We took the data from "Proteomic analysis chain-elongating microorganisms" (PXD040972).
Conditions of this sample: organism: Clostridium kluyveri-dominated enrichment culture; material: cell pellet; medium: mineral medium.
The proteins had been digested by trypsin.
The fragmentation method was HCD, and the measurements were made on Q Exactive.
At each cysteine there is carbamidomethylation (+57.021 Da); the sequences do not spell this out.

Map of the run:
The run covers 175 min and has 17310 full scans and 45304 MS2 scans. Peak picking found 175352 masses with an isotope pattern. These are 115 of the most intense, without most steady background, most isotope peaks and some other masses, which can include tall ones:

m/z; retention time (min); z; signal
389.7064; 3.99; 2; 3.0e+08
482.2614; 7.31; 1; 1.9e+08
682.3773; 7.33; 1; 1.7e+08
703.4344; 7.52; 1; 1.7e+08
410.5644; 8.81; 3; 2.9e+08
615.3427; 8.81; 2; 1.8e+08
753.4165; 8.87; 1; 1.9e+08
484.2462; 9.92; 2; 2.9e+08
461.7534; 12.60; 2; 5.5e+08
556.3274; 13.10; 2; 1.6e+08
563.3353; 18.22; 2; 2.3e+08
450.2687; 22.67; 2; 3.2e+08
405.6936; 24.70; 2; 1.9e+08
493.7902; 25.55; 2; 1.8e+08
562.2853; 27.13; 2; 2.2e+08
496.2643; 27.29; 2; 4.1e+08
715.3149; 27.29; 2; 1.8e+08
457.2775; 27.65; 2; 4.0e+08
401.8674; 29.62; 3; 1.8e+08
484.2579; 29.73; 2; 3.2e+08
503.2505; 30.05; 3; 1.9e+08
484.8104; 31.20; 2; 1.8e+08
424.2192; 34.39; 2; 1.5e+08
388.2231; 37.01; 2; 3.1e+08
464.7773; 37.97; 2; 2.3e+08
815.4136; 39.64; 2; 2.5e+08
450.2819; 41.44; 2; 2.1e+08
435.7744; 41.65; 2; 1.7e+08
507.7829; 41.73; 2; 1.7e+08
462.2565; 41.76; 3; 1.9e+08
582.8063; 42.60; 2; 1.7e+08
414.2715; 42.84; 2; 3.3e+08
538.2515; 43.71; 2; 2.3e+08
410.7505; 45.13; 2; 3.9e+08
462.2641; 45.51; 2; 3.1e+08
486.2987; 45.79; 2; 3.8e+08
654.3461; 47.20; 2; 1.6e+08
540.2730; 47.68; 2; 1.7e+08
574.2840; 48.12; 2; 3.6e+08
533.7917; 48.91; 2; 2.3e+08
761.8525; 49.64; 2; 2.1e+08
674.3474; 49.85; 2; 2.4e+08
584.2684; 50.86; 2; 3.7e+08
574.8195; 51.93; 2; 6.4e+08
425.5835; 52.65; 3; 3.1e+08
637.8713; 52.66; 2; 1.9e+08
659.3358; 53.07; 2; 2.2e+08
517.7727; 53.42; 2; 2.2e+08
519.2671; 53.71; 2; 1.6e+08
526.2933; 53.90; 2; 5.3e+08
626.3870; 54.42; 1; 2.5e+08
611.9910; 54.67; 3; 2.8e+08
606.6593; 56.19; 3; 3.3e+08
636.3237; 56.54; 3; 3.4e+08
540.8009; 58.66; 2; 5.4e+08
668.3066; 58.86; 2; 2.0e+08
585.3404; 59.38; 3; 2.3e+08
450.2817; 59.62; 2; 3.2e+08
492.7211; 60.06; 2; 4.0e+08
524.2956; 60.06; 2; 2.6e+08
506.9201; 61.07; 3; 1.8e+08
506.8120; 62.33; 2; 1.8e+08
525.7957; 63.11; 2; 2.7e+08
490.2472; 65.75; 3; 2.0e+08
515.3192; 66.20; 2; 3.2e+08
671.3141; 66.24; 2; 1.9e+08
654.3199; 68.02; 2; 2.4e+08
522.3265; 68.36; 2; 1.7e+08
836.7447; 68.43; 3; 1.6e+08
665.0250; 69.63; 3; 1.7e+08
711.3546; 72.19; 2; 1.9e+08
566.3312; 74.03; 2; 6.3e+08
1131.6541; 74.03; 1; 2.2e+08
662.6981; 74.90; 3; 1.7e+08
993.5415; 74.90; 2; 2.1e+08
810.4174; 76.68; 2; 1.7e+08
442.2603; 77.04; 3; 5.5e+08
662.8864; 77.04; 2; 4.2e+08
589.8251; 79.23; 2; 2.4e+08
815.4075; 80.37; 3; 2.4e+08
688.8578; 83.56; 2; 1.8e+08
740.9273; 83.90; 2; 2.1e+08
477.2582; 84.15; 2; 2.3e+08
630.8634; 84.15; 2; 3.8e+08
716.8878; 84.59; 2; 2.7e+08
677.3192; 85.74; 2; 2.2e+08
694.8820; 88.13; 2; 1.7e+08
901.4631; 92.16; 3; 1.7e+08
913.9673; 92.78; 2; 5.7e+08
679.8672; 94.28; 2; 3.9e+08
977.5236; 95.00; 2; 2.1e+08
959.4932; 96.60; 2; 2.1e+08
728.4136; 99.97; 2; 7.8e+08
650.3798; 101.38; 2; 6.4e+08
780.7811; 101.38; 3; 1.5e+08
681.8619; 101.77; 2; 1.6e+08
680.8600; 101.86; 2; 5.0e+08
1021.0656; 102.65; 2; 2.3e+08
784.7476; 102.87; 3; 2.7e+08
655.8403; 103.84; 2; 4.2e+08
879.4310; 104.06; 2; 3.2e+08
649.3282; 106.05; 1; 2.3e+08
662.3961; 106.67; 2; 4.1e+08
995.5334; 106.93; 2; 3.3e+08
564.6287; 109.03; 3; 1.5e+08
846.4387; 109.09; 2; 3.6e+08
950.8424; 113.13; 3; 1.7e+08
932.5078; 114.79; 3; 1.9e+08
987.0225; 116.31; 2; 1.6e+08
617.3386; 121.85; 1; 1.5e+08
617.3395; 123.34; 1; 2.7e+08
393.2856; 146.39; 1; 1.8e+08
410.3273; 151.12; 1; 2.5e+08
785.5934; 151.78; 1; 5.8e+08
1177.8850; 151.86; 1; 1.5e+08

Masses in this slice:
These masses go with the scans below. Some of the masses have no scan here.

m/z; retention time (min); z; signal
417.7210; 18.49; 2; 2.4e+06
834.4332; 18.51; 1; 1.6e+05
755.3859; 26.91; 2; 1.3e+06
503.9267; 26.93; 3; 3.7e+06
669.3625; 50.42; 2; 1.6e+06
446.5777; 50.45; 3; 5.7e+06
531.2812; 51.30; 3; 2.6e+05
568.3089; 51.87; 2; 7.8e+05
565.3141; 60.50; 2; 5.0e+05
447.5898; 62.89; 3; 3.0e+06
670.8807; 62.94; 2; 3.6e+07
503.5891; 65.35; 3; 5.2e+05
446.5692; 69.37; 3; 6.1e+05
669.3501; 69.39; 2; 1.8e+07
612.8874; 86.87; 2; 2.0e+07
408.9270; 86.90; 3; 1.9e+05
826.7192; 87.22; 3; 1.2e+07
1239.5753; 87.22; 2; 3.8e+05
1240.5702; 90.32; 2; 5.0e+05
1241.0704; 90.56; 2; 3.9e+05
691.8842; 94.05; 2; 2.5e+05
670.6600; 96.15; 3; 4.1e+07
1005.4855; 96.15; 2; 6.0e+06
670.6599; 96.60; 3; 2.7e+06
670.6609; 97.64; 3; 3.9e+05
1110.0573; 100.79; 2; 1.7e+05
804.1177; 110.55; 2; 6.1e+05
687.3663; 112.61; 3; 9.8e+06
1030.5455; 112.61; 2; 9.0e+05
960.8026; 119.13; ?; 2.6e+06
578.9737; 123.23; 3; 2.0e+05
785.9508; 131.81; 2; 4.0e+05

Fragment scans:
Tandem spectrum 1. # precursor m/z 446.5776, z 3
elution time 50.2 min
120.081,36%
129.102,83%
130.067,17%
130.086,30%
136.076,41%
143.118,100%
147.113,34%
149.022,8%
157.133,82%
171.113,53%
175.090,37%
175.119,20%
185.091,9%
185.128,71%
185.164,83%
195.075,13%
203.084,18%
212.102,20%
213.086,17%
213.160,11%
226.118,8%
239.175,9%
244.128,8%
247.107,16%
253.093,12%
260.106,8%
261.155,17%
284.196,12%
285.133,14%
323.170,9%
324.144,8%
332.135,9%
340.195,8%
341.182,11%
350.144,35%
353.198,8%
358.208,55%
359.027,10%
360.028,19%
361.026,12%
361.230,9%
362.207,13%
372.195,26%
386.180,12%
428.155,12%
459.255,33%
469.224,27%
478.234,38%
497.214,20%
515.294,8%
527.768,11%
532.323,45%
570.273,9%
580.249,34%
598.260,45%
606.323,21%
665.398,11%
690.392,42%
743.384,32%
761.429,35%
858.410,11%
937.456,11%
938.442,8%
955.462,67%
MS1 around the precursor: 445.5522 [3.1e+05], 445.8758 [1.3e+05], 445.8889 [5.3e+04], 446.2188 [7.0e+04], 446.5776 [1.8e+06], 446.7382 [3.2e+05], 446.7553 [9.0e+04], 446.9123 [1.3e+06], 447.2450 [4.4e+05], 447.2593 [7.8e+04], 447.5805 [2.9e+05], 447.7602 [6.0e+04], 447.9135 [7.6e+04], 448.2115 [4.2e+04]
What each peak is:
- 147.113: y1
- 261.155: y2
- 358.208: y3
- 459.255: y4
- 606.323: y5
- 743.384: y6
- 372.195: y6++
- 858.410: y7
- 955.462: y8
- 478.234: y8++
- 527.768: y9++
- 171.113: b2
- 284.196: b3
- 129.102: y1-H2O
- 130.086: y1-NH3
- 244.128: y2-NH3
- 340.195: y3-H2O
- 341.182: y3-NH3
- 937.456: y8-H2O
- 938.442: y8-NH3
- 143.118: a2
- 350.144: int PDH
- 386.180: int HFT
- 497.214: int PDHF
- 598.260: int PDHFT
- 120.081: Imm-F
Sequence: VAIVPDHFTPNK - 0.99

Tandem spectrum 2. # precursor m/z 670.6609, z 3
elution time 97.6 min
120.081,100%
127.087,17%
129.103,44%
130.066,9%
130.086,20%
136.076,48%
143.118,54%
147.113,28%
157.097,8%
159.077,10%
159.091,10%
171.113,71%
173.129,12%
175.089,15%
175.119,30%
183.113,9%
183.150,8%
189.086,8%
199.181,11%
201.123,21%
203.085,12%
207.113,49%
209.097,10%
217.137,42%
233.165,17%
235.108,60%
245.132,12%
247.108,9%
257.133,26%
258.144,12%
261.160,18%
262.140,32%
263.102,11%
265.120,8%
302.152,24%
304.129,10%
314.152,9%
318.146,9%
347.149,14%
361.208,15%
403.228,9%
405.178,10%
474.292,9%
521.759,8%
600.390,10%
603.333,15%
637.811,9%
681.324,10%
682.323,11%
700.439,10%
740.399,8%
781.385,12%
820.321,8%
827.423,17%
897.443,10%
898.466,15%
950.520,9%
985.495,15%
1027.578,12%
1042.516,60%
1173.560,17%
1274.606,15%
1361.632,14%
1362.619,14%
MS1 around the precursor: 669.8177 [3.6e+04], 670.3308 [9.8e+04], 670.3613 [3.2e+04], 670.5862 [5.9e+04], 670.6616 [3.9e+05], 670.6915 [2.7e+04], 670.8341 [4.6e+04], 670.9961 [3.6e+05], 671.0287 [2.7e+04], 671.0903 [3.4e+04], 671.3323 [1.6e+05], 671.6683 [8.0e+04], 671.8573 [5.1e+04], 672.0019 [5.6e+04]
What each peak is:
- 147.113: y1
- 262.140: y2
- 361.208: y3
- 474.292: y4
- 603.333: y5
- 740.399: y6
- 827.423: y7
- 898.466: y8
- 985.495: y9
- 1042.516: y10
- 521.759: y10++
- 1173.560: y11
- 1274.606: y12
- 637.811: y12++
- 1361.632: y13
- 681.324: y13++
- 171.113: b2
- 302.152: b3
- 129.103: y1-H2O
- 130.086: y1-NH3
- 143.118: a2
- 159.077: int SA
- 173.129: int LS-CO
- 175.089: int AM-CO
- 183.113: int LS-H2O
- 189.086: int ST
- 201.123: int LS
- 203.085: int AM
- 207.113: int SF-CO
- 217.137: int ML-CO
- 235.108: int SF
- 245.132: int ML
- 120.081: Imm-F
Sequence: VAMLSFSTMGSASHELVDK - 0.99

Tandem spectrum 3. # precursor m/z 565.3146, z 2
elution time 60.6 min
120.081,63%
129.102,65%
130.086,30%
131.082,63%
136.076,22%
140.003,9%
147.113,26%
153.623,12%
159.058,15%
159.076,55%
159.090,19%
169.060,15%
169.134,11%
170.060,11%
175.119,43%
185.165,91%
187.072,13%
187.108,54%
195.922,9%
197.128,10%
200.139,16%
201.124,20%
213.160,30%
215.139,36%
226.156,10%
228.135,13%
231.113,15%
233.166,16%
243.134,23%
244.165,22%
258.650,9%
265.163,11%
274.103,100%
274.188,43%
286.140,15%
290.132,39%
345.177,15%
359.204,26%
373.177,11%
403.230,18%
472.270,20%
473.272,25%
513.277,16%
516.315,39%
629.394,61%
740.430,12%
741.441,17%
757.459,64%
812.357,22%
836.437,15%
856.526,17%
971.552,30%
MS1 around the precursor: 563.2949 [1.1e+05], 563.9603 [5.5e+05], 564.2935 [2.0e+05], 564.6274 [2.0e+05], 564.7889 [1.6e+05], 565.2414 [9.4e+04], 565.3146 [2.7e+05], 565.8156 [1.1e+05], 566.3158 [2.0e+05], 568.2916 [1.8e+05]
What each peak is:
- 175.119: y1
- 274.188: y2
- 403.230: y3
- 516.315: y4
- 629.394: y5
- 757.459: y6
- 856.526: y7
- 971.552: y8
- 159.076: b2
- 274.103: b3
- 373.177: b4
- 740.430: y6-NH3
- 131.082: a2
- 345.177: a4
- 286.140: int ADV
Sequence: SADVQLIEVR - 0.99

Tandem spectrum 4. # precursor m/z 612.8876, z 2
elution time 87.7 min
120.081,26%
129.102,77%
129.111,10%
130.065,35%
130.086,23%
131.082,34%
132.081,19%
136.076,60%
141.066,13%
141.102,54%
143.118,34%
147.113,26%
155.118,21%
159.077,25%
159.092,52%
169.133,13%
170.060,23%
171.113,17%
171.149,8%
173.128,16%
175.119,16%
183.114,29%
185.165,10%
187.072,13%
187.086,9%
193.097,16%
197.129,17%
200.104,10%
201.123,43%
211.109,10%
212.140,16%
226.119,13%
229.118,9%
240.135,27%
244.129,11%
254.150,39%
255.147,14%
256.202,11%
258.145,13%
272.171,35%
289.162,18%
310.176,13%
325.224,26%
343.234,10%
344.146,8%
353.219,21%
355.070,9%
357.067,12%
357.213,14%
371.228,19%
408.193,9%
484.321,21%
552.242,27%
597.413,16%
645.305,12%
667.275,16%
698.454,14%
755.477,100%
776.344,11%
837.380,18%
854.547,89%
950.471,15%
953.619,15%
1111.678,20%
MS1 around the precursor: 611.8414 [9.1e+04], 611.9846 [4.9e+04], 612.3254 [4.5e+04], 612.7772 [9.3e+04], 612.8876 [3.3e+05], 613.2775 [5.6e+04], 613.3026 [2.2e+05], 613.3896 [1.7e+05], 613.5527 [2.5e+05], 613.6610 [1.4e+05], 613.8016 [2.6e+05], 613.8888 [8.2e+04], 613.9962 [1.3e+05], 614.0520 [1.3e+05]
What each peak is:
- 175.119: y1
- 272.171: y2
- 484.321: y4
- 597.413: y5
- 698.454: y6
- 755.477: y7
- 854.547: y8
- 1111.678: y11
- 171.113: b2
- 371.228: b4
- 255.147: y2-NH3
- 254.150: b3-H2O
- 353.219: b4-H2O
- 143.118: a2
- 343.234: a4
- 240.135: int GTV-H2O
- 258.145: int GTV
- 357.213: int GTVV
Sequence: IGTVVGTLVIPR - 0.99

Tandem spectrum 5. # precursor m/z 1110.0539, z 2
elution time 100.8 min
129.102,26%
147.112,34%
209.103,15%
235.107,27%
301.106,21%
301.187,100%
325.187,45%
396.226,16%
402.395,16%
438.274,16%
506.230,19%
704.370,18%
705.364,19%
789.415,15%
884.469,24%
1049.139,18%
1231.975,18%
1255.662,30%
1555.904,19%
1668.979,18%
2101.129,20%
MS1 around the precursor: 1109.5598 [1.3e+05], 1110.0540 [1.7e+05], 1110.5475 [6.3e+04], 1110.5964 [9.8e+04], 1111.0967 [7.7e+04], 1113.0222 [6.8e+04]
What each peak is:
- 147.112: y1
- 301.187: y3
- 884.469: y8
- 235.107: b2
- 506.230: b5
- 704.370: b7
- 129.102: y1-H2O
- 325.187: int PNL
Sequence: AYAEAVVLDESVSPNLCVPGK via the M+1 peak - 0.90

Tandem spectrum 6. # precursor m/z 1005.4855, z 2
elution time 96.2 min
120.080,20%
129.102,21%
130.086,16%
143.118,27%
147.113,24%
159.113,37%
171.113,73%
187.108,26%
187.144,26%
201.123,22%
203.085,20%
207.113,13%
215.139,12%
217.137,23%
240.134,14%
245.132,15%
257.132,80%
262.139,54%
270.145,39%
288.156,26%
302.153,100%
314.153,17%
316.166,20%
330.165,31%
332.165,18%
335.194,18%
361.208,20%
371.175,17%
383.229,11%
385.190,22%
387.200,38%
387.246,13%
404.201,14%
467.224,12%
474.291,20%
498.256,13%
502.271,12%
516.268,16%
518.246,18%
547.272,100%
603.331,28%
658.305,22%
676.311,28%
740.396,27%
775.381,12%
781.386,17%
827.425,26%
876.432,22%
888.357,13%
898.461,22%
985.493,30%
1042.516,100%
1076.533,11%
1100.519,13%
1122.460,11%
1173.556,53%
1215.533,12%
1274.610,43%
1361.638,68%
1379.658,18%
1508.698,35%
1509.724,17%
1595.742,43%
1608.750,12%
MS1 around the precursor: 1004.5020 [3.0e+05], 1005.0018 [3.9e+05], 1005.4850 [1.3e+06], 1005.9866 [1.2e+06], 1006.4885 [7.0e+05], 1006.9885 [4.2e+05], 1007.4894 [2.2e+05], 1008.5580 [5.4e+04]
Same neutral mass as scan 2, at another charge. The peaks in common include scan 2's y6, y7, y8, y9, y10, y11, y12 and y13.
What each peak is:
- 147.113: y1
- 262.139: y2
- 361.208: y3
- 474.291: y4
- 603.331: y5
- 740.396: y6
- 827.425: y7
- 898.461: y8
- 985.493: y9
- 1042.516: y10
- 1173.556: y11
- 1274.610: y12
- 1361.638: y13
- 1508.698: y14
- 1595.742: y15
- 171.113: b2
- 302.153: b3
- 502.271: b5
- 129.102: y1-H2O
- 130.086: y1-NH3
- 143.118: a2
- 201.123: int LS
- 203.085: int AM
- 217.137: int ML-CO
- 245.132: int ML
- 314.153: int MLS-H2O
- 316.166: int AML
- 332.165: int MLS
- 467.224: int SHEL
- 120.080: Imm-F
Sequence: VAMLSFSTMGSASHELVDK - 0.99

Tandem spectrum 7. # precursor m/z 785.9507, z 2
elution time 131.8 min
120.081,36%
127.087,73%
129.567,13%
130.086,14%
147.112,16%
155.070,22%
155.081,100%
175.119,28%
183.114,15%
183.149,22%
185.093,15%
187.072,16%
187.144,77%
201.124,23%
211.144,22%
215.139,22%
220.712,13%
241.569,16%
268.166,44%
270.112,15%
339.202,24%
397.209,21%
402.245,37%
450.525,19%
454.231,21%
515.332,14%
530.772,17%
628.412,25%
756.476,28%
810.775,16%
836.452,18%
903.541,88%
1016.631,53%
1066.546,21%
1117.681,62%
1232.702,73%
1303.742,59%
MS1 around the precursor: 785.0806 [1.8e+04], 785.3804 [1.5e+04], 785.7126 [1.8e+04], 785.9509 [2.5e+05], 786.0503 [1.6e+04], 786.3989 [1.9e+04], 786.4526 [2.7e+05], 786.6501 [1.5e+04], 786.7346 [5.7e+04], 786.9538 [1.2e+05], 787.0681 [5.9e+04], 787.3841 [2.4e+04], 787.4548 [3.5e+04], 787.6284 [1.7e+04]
What each peak is:
- 175.119: y1
- 402.245: y4
- 515.332: y5
- 628.412: y6
- 756.476: y7
- 903.541: y8
- 1016.631: y9
- 1117.681: y10
- 1232.702: y11
- 1303.742: y12
- 155.081: b2
- 268.166: b3
- 339.202: b4
- 454.231: b5
- 127.087: a2
- 183.149: int PL-CO
- 187.072: int AD
- 187.144: int TI-CO
- 211.144: int PL
- 215.139: int TI
- 397.209: int PLAD
- 120.081: Imm-F
Sequence: GPLADTIFQLLGGIR - 0.99

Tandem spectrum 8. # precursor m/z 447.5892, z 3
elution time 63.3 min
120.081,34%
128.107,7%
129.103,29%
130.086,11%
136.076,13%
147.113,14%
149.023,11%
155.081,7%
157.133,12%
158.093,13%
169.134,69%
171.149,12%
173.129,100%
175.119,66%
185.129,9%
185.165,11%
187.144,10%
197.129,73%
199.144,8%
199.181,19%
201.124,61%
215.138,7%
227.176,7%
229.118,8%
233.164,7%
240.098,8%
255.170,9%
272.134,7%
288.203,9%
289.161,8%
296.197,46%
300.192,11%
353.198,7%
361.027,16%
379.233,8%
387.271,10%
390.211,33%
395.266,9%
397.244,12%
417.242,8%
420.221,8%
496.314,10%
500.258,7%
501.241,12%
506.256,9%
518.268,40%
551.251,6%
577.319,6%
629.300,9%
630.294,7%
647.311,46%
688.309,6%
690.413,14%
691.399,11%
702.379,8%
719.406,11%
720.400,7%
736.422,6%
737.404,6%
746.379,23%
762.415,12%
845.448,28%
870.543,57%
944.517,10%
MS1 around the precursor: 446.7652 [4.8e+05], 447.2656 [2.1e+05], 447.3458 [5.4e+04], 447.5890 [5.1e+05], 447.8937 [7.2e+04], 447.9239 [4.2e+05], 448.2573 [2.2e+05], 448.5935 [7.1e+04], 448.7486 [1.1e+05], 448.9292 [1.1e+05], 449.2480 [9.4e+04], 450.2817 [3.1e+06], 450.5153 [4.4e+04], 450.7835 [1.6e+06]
What each peak is:
- 175.119: y1
- 289.161: y2
- 390.211: y3
- 518.268: y4
- 647.311: y5
- 746.379: y6
- 845.448: y7
- 944.517: y8
- 201.124: b2
- 300.192: b3
- 397.244: b4
- 496.314: b5
- 158.093: y1-NH3
- 272.134: y2-NH3
- 500.258: y4-H2O
- 501.241: y4-NH3
- 629.300: y5-H2O
- 379.233: b4-H2O
- 173.129: a2
- 169.134: int VP-CO
- 171.149: int VV-CO
- 197.129: int VP
- 199.144: int VV
- 229.118: int VE
- 296.197: int VPV
- 395.266: int VPVV
Sequence: SLVPVVVEQTNR - 0.99

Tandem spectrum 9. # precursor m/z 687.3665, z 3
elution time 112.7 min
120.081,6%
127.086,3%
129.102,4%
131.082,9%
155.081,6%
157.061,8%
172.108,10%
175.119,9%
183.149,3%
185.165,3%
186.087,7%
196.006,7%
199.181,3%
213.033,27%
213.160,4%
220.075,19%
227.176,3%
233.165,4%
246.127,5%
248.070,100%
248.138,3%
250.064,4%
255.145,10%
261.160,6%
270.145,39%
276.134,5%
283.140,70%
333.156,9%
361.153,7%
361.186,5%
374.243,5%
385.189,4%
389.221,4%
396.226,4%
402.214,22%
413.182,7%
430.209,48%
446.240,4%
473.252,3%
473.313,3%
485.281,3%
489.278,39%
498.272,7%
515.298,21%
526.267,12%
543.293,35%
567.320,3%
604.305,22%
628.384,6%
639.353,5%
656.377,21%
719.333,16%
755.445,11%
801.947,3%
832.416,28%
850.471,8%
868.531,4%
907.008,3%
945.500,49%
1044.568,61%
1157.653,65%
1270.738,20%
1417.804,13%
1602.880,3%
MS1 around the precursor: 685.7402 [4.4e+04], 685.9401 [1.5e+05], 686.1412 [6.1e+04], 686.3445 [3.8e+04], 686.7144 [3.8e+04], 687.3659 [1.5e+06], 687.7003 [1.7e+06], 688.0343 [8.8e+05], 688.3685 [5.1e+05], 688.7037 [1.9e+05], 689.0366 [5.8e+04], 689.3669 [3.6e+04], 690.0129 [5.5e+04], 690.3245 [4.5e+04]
What each peak is:
- 175.119: y1
- 361.186: y3
- 489.278: y4
- 604.305: y5
- 719.333: y6
- 832.416: y7
- 945.500: y8
- 473.252: y8++
- 1044.568: y9
- 1157.653: y10
- 1270.738: y11
- 1417.804: y12
- 1602.880: y14
- 801.947: y14++
- 567.320: y15+++
- 907.008: y16++
- 248.070: b2
- 361.153: b3
- 220.075: a2
- 333.156: a3
- 127.086: int PG-CO
- 155.081: int PG
- 185.165: int IV-CO
- 186.087: int GQ
- 199.181: int II-CO
- 213.160: int IV
- 227.176: int II
- 233.165: int FI-CO
- 248.138: int QF-CO
- 261.160: int FI
- 276.134: int QF
- 283.140: int PGQ
- 374.243: int FII
- 389.221: int QFI
- 396.226: int LPGQ
- 430.209: int PGQF
- 446.240: int GQFI
- 473.313: int FIIV
- 543.293: int PGQFI
- 656.377: int PGQFII
- 120.081: Imm-F
Sequence: SCLPGQFIIVIIDDKGER - 0.99

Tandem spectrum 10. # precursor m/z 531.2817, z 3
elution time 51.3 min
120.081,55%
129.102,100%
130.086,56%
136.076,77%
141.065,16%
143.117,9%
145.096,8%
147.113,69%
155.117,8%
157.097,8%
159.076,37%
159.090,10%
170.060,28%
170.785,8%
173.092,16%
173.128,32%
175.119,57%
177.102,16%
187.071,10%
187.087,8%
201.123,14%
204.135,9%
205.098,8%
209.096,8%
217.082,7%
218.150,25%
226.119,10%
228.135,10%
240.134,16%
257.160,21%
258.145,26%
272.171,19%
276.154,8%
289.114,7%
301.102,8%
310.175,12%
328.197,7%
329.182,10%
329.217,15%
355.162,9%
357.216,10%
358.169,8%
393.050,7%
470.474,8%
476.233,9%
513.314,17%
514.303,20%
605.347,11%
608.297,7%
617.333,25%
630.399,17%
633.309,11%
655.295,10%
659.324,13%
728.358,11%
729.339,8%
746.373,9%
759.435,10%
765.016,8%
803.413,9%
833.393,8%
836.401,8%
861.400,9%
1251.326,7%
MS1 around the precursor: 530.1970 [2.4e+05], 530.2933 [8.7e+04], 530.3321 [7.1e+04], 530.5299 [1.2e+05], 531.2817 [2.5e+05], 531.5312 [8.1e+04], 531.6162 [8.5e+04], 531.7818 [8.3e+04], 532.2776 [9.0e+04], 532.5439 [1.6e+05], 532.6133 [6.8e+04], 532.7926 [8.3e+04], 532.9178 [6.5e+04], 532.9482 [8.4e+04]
What each peak is:
- 147.113: y1
- 218.150: y2
- 476.233: y4
- 746.373: y7
- 833.393: y8
- 630.399: b6
- 759.435: b7
- 129.102: y1-H2O
- 130.086: y1-NH3
- 201.123: y2-NH3
- 329.182: y3-H2O
- 728.358: y7-H2O
- 729.339: y7-NH3
- 513.314: b5-H2O
- 514.303: b5-NH3
- 257.160: b5-H2O++
- 358.169: int SGNV
- 120.081: Imm-F
Sequence: KFLAAVESGNVEEAK - 0.90

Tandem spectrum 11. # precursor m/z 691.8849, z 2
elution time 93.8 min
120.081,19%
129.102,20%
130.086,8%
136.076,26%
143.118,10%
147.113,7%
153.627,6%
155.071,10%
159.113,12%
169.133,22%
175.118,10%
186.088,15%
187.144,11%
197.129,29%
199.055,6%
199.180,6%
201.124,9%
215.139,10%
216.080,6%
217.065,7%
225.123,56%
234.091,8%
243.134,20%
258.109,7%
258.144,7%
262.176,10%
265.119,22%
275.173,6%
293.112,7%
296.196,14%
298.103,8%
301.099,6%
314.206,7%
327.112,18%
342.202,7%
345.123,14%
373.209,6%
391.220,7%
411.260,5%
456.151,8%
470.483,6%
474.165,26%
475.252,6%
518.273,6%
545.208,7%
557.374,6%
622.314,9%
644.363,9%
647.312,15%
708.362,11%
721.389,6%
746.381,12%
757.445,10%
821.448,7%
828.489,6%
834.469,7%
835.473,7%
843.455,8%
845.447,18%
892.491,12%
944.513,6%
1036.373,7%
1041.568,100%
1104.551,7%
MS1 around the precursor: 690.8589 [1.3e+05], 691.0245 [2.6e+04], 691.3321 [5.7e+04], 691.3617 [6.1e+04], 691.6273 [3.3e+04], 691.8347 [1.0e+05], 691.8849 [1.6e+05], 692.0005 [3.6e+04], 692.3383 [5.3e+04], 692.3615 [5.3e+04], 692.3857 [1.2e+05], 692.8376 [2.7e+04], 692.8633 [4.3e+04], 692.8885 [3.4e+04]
Compared with scan 8, this peptide measures about 42.01 Da heavier. Recurring here: scan 8's y1, y4, y5, y6, y7 and y8. Shifted by that mass: scan 8's b2 to 243.134, b3 to 342.202.
What each peak is:
- 175.118: y1
- 518.273: y4
- 647.312: y5
- 746.381: y6
- 845.447: y7
- 944.513: y8
- 1041.568: y9
- 243.134: b2
- 342.202: b3
- 225.123: b2-H2O
- 215.139: a2
- 314.206: a3
- 296.196: int VPV
Sequence: [Acetyl]-SLVPVVVEQTNR - 0.99

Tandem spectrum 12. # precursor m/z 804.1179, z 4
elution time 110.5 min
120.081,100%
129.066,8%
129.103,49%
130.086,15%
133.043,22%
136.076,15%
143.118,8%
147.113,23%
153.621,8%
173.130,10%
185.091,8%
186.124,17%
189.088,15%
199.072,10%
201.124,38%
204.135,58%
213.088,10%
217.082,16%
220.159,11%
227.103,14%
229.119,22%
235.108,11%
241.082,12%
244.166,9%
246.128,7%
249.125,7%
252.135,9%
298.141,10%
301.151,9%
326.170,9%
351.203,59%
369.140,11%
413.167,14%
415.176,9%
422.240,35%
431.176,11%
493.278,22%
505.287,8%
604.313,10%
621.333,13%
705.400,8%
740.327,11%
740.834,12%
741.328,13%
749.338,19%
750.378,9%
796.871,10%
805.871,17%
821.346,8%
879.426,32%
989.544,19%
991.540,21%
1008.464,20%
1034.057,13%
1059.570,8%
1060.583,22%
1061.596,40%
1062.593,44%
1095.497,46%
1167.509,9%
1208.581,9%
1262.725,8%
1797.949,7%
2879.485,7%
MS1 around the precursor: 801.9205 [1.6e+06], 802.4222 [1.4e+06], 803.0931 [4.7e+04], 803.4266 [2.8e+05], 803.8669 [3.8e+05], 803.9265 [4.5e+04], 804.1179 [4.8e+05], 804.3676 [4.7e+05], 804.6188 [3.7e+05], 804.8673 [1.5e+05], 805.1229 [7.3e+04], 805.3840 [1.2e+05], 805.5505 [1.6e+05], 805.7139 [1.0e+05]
What each peak is:
- 147.113: y1
- 204.135: y2
- 351.203: y3
- 422.240: y4
- 493.278: y5
- 621.333: y6
- 750.378: y7
- 879.426: y8
- 1008.464: y9
- 1095.497: y10
- 1208.581: y11
- 186.124: b2
- 749.338: b14++
- 805.871: b15++
- 129.103: y1-H2O
- 130.086: y1-NH3
- 604.313: y6-NH3
- 740.327: b14-H2O++
- 796.871: b15-H2O++
- 173.130: int SI-CO
- 189.088: int ES-CO
- 199.072: int ES-H2O
- 201.124: int SI
- 217.082: int ES
- 235.108: int FS
- 120.081: Imm-F
- 133.043: Imm-C(cam)
- 740.834: b14-H2O++ isotope
Sequence: GKNEHQESGLNSESIFSCLSEEEQAAFGK via the M+1 peak - 0.99

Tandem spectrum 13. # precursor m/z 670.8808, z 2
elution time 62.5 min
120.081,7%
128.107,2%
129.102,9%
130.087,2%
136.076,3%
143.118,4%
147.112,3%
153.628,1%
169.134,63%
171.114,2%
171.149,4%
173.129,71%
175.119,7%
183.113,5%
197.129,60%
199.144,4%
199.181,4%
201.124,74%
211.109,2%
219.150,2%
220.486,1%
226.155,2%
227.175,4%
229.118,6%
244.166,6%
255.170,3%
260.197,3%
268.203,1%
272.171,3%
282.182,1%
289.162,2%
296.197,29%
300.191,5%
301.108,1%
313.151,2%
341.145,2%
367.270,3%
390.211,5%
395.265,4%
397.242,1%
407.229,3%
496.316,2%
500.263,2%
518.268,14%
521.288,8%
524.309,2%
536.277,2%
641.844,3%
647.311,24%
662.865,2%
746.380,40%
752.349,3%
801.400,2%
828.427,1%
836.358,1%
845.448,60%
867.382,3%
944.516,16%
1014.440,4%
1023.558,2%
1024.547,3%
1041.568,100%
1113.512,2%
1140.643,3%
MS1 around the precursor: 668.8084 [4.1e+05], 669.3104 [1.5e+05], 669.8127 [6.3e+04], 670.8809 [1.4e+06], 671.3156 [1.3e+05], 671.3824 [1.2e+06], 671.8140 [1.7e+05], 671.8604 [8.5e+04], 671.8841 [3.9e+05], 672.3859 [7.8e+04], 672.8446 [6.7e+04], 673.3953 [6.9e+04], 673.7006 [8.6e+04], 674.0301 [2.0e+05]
Same neutral mass as scan 8, in a different charge state. Recurring here: that scan's y1, y2, y3, y4, y5, y6, y7 and y8.
What each peak is:
- 175.119: y1
- 289.162: y2
- 390.211: y3
- 518.268: y4
- 647.311: y5
- 746.380: y6
- 845.448: y7
- 944.516: y8
- 1041.568: y9
- 521.288: y9++
- 1140.643: y10
- 201.124: b2
- 300.191: b3
- 397.242: b4
- 496.316: b5
- 828.427: y7-NH3
- 1023.558: y9-H2O
- 1024.547: y9-NH3
- 183.113: b2-H2O
- 282.182: b3-H2O
- 173.129: a2
- 169.134: int VP-CO
- 171.149: int VV-CO
- 197.129: int VP
- 199.144: int VV
- 211.109: int VE-H2O
- 229.118: int VE
- 296.197: int VPV
- 395.265: int VPVV
- 524.309: int PVVVE
Sequence: SLVPVVVEQTNR - 0.99

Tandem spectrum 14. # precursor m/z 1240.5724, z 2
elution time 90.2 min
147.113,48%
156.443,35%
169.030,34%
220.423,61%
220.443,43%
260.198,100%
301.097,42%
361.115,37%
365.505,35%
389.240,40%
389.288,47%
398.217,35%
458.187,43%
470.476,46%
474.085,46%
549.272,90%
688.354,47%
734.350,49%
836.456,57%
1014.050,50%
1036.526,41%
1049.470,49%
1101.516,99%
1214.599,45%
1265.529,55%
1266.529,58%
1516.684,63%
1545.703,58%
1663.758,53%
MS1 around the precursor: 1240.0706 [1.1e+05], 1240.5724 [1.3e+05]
What each peak is:
- 147.113: y1
- 260.198: y2
- 389.240: y3
- 549.272: y4
- 734.350: y6
- 1049.470: y9
- 1265.529: y11
- 688.354: b7
- 1101.516: b10
- 1214.599: b11
- 1545.703: b14
- 398.217: int FHI
- 1266.529: y11 isotope
Sequence: VTN[Deamidated]TSALEFHIDTDEANACEIK via the M+1 peak - 0.90

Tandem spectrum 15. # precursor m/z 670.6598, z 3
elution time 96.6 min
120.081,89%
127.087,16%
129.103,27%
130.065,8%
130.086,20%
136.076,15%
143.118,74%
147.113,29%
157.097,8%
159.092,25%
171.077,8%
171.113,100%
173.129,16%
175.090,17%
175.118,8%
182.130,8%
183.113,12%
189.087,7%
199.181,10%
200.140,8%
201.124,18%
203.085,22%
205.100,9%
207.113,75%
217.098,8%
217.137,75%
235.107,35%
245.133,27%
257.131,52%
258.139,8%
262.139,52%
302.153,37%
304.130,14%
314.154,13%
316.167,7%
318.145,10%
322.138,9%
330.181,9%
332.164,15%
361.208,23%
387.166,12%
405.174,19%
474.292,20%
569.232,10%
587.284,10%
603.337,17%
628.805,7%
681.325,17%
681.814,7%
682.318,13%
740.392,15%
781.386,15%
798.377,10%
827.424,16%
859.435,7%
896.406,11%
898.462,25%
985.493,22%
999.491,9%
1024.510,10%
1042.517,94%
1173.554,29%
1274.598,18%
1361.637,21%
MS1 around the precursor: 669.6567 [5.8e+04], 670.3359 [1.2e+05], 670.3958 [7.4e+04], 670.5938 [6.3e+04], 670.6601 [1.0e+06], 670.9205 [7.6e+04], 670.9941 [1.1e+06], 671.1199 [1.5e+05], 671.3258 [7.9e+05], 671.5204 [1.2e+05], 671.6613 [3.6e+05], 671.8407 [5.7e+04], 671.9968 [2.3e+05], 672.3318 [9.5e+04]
The same neutral mass as scan 6, in a different charge state and at about the same time. Shared peaks include scan 6's y6, y7, y8, y9, y10, y11, y12 and y13.
What each peak is:
- 147.113: y1
- 262.139: y2
- 361.208: y3
- 474.292: y4
- 603.337: y5
- 740.392: y6
- 827.424: y7
- 898.462: y8
- 985.493: y9
- 1042.517: y10
- 1173.554: y11
- 587.284: y11++
- 1274.598: y12
- 1361.637: y13
- 681.325: y13++
- 798.377: y15++
- 171.113: b2
- 302.153: b3
- 129.103: y1-H2O
- 130.086: y1-NH3
- 1024.510: y10-H2O
- 628.805: y12-H2O++
- 143.118: a2
- 171.077: int ST-H2O
- 173.129: int LS-CO
- 175.090: int AM-CO
- 183.113: int LS-H2O
- 189.087: int ST
- 201.124: int LS
- 203.085: int AM
- 207.113: int SF-CO
- 217.098: int SF-H2O
- 217.137: int ML-CO
- 235.107: int SF
- 245.133: int ML
- 304.130: int SFS-H2O
- 314.154: int MLS-H2O
- 316.167: int AML
- 322.138: int SFS
- 332.164: int MLS
- 120.081: Imm-F
Sequence: VAMLSFSTMGSASHELVDK - 0.99

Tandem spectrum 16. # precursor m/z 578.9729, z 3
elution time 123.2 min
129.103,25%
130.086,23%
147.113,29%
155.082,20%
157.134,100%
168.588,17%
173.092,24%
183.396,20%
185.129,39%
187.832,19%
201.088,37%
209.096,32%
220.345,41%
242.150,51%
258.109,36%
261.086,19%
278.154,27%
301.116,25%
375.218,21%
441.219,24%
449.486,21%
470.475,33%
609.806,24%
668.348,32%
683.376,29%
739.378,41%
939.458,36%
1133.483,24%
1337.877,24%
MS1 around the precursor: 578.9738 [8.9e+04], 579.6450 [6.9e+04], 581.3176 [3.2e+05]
What each peak is:
- 147.113: y1
- 278.154: y2
- 441.219: y3
- 668.348: y5
- 739.378: y6
- 939.458: y8
- 185.129: b2
- 242.150: b3
- 683.376: b8
- 129.103: y1-H2O
- 130.086: y1-NH3
- 157.134: a2
- 173.092: int AE-CO
- 201.088: int AE
- 258.109: int AEG
Sequence: ALGLAEGALAEALNYMK - 0.99

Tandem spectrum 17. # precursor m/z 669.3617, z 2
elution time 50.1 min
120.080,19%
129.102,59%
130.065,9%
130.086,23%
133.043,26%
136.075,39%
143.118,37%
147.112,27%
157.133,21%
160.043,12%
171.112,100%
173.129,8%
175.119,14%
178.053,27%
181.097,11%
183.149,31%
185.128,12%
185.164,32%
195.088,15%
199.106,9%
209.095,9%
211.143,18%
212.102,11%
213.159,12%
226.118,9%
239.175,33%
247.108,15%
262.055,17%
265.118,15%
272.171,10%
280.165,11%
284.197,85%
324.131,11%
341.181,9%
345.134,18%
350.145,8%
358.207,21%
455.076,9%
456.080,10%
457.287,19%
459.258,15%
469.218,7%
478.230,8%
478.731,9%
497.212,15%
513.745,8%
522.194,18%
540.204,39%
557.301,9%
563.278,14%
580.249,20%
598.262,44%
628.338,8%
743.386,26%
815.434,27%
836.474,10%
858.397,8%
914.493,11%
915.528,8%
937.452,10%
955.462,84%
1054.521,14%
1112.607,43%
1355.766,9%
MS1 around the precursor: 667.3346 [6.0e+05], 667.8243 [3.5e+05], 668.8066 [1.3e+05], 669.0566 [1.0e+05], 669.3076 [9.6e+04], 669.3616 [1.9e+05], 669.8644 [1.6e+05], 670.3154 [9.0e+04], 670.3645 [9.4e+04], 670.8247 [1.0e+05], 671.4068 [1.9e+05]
The same neutral mass as scan 1, at another charge and at about the same time. The peaks in common include scan 1's b3, y1, y3, y4, y6, y7, y8 and y8++.
What each peak is:
- 147.112: y1
- 358.207: y3
- 459.258: y4
- 743.386: y6
- 858.397: y7
- 955.462: y8
- 478.230: y8++
- 1054.521: y9
- 171.112: b2
- 284.197: b3
- 129.102: y1-H2O
- 130.086: y1-NH3
- 341.181: y3-NH3
- 937.452: y8-H2O
- 143.118: a2
- 350.145: int PDH
- 497.212: int PDHF
- 598.262: int PDHFT
- 120.080: Imm-F
- 478.731: y8++ isotope
Sequence: VAIVPDHFTPNK - 0.99

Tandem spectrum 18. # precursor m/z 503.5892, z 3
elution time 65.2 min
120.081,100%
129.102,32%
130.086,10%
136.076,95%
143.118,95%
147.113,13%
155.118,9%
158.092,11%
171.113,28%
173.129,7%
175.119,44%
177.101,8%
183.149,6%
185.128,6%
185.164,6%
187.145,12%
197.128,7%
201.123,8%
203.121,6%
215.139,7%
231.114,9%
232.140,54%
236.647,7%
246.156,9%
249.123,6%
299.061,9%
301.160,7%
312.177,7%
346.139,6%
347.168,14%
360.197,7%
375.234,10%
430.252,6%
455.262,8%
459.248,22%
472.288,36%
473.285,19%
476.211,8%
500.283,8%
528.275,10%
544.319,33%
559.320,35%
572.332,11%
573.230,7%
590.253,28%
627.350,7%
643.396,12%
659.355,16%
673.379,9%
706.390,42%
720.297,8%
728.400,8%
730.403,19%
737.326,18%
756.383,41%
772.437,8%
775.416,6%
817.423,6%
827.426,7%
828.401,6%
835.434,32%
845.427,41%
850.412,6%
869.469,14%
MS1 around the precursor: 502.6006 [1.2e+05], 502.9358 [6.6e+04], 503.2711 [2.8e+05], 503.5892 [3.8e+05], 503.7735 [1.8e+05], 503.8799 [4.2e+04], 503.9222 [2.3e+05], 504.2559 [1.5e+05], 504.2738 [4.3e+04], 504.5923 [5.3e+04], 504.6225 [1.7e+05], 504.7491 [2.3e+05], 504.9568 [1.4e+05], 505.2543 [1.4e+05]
What each peak is:
- 175.119: y1
- 232.140: y2
- 347.168: y3
- 476.211: y4
- 590.253: y5
- 737.326: y6
- 850.412: y7
- 430.252: b4
- 659.355: b6
- 772.437: b7
- 158.092: y1-NH3
- 573.230: y5-NH3
- 720.297: y6-NH3
- 120.081: Imm-F
Sequence: KLGMTQIFNEN[Deamidated]GR - 0.99

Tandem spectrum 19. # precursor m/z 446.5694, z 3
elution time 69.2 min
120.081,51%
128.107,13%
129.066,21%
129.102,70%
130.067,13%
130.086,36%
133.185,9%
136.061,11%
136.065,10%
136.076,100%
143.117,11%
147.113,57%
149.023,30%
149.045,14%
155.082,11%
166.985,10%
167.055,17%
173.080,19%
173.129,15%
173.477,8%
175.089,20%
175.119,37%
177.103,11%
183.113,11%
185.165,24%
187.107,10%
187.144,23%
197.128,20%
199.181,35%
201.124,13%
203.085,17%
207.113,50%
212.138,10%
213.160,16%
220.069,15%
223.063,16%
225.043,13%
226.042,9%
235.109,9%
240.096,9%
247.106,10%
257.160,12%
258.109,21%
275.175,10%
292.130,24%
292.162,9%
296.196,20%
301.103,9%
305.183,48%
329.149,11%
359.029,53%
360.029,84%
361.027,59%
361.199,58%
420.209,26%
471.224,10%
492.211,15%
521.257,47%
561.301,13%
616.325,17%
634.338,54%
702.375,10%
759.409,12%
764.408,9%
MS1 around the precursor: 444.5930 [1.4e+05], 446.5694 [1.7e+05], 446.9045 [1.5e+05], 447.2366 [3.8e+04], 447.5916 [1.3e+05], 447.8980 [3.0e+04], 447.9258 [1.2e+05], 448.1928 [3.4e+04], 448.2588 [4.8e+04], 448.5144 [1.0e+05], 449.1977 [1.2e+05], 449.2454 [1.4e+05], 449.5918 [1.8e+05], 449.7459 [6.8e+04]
What each peak is:
- 147.113: y1
- 305.183: y3
- 420.209: y4
- 521.257: y5
- 634.338: y6
- 235.109: b2
- 292.130: b3
- 492.211: b5
- 129.102: y1-H2O
- 130.086: y1-NH3
- 616.325: y6-H2O
- 207.113: a2
- 240.096: int GAE-H2O
- 258.109: int GAE
- 136.076: Imm-Y
Sequence: AYGAELVLTDGTK - 0.99

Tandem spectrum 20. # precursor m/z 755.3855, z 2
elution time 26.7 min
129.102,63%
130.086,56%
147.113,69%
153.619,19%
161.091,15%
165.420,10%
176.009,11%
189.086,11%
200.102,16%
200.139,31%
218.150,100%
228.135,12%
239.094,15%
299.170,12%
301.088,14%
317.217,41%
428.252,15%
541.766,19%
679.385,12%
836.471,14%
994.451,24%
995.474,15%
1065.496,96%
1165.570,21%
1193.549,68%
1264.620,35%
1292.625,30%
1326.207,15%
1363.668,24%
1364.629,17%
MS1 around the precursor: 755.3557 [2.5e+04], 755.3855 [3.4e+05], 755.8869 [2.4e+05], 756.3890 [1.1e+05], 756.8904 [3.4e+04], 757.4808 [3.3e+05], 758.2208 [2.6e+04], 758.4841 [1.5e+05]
What each peak is:
- 147.113: y1
- 218.150: y2
- 317.217: y3
- 189.086: b2
- 994.451: b10
- 1065.496: b11
- 1193.549: b12
- 1292.625: b13
- 1363.668: b14
- 129.102: y1-H2O
- 130.086: y1-NH3
- 200.139: y2-H2O
- 428.252: y4-NH3
- 161.091: a2
- 1264.620: a13
- 200.102: int AQ
- 228.135: int QV
- 299.170: int AQV
Sequence: TSGADRYATAAQVAK - 0.90

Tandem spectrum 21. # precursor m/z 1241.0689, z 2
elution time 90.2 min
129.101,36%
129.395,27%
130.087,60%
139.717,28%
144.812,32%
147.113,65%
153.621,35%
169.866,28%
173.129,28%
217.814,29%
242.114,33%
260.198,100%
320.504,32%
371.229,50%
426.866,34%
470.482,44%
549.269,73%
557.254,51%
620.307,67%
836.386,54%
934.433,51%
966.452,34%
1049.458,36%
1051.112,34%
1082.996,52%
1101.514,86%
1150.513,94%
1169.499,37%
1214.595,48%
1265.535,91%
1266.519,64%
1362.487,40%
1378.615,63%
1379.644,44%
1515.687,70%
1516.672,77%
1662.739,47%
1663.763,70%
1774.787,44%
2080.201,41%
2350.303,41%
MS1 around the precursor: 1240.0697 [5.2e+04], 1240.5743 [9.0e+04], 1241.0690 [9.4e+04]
What each peak is:
- 147.113: y1
- 260.198: y2
- 549.269: y4
- 620.307: y5
- 934.433: y8
- 1049.458: y9
- 1150.513: y10
- 1265.535: y11
- 1378.615: y12
- 1515.687: y13
- 1662.739: y14
- 1101.514: b10
- 1214.595: b11
- 129.101: y1-H2O
- 130.087: y1-NH3
- 371.229: y3-H2O
- 1774.787: y15-NH3
- 557.254: b6-H2O
- 173.129: a2
Sequence: VTN[Deamidated]TSALEFHIDTDEANACEIK via the M+2 peak - 0.90

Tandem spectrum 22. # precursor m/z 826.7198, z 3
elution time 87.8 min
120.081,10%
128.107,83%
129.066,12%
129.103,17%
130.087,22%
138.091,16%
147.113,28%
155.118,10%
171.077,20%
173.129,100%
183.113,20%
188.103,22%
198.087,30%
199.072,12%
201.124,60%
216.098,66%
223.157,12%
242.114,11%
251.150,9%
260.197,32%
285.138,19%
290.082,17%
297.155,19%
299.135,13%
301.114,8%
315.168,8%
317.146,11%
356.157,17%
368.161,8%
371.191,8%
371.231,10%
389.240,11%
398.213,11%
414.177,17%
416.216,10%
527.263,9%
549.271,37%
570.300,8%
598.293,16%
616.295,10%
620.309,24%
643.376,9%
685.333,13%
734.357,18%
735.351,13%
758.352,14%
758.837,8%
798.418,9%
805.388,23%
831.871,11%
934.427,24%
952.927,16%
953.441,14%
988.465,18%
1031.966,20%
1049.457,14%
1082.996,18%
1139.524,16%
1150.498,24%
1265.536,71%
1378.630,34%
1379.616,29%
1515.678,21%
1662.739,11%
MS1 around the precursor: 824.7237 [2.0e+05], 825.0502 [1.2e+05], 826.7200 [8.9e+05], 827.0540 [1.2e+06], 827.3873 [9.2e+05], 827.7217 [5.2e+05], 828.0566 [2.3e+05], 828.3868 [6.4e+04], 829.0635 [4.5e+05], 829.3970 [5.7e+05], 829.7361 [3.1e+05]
What each peak is:
- 147.113: y1
- 260.197: y2
- 389.240: y3
- 549.271: y4
- 620.309: y5
- 734.357: y6
- 805.388: y7
- 934.427: y8
- 1049.457: y9
- 1150.498: y10
- 1265.536: y11
- 1378.630: y12
- 1515.678: y13
- 758.352: y13++
- 1662.739: y14
- 831.871: y14++
- 952.927: y16++
- 988.465: y17++
- 1031.966: y18++
- 1139.524: y20++
- 201.124: b2
- 315.168: b3
- 416.216: b4
- 129.103: y1-H2O
- 130.087: y1-NH3
- 371.231: y3-H2O
- 183.113: b2-H2O
- 297.155: b3-H2O
- 173.129: a2
- 188.103: int TN-CO
- 198.087: int TN-H2O
- 216.098: int TN
- 223.157: int HI-CO
- 251.150: int HI
- 290.082: int CE
- 299.135: int TNT-H2O
- 317.146: int TNT
- 414.177: int EFH
- 527.263: int LEFH
- 120.081: Imm-F
Sequence: VTNTSALEFHIDTDEANACEIK - 0.99

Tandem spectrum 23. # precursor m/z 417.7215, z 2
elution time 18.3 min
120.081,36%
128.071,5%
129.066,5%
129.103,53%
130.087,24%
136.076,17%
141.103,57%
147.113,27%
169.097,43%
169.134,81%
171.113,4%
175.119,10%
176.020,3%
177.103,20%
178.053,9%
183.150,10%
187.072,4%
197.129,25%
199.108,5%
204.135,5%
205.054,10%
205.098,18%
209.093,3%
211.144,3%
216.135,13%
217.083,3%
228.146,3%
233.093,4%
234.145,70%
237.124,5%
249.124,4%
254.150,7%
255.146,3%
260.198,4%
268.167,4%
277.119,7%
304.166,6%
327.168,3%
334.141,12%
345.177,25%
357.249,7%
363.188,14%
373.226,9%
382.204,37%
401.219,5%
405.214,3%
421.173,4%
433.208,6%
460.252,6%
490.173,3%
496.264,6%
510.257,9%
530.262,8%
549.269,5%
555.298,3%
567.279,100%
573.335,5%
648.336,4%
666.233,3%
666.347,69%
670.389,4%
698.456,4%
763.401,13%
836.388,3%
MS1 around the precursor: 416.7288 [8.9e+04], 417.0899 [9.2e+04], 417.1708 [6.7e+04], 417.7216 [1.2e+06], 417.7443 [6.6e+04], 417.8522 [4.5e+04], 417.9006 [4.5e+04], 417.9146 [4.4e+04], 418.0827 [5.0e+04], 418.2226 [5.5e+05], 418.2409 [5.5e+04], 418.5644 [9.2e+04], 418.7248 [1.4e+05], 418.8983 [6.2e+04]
What each peak is:
- 147.113: y1
- 234.145: y2
- 363.188: y3
- 510.257: y4
- 567.279: y5
- 666.347: y6
- 763.401: y7
- 382.204: y7++
- 169.097: b2
- 268.167: b3
- 129.103: y1-H2O
- 130.087: y1-NH3
- 216.135: y2-H2O
- 345.177: y3-H2O
- 549.269: y5-H2O
- 648.336: y6-H2O
- 141.103: a2
- 169.134: int PV-CO
- 177.103: int GF-CO
- 197.129: int PV
- 205.098: int GF
- 217.083: int ES
- 249.124: int FE-CO
- 254.150: int PVG
- 277.119: int FE
- 304.166: int VGF
- 334.141: int GFE
- 401.219: int PVGF
- 421.173: int GFES
- 433.208: int VGFE
- 530.262: int PVGFE
- 120.081: Imm-F
Sequence: APVGFESK - 0.99

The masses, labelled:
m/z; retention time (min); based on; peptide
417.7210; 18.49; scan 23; APVGFESK
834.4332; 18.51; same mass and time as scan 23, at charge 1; APVGFESK
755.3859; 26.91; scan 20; TSGADRYATAAQVAK
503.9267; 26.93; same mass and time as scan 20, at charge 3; TSGADRYATAAQVAK
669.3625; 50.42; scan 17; VAIVPDHFTPNK
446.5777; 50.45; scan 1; VAIVPDHFTPNK
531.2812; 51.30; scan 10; KFLAAVESGNVEEAK
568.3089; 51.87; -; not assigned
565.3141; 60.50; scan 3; SADVQLIEVR
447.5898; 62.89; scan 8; SLVPVVVEQTNR
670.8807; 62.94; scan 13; SLVPVVVEQTNR
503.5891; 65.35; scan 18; KLGMTQIFNEN[Deamidated]GR
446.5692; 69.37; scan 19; AYGAELVLTDGTK
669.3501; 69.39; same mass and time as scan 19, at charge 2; AYGAELVLTDGTK
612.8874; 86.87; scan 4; IGTVVGTLVIPR
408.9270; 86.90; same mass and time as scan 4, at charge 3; IGTVVGTLVIPR
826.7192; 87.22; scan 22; VTNTSALEFHIDTDEANACEIK
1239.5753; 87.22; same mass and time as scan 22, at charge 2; VTNTSALEFHIDTDEANACEIK
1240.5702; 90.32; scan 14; VTN[Deamidated]TSALEFHIDTDEANACEIK via the M+1 peak
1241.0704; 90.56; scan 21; VTN[Deamidated]TSALEFHIDTDEANACEIK via the M+2 peak
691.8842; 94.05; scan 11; [Acetyl]-SLVPVVVEQTNR
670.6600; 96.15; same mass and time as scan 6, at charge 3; VAMLSFSTMGSASHELVDK
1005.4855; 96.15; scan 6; VAMLSFSTMGSASHELVDK
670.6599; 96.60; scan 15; VAMLSFSTMGSASHELVDK
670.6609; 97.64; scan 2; VAMLSFSTMGSASHELVDK
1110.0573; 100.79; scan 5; AYAEAVVLDESVSPNLCVPGK via the M+1 peak
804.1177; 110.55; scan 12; GKNEHQESGLNSESIFSCLSEEEQAAFGK via the M+1 peak
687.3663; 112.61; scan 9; SCLPGQFIIVIIDDKGER
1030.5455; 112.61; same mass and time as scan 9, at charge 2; SCLPGQFIIVIIDDKGER
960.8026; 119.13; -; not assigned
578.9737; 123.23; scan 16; ALGLAEGALAEALNYMK
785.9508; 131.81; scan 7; GPLADTIFQLLGGIR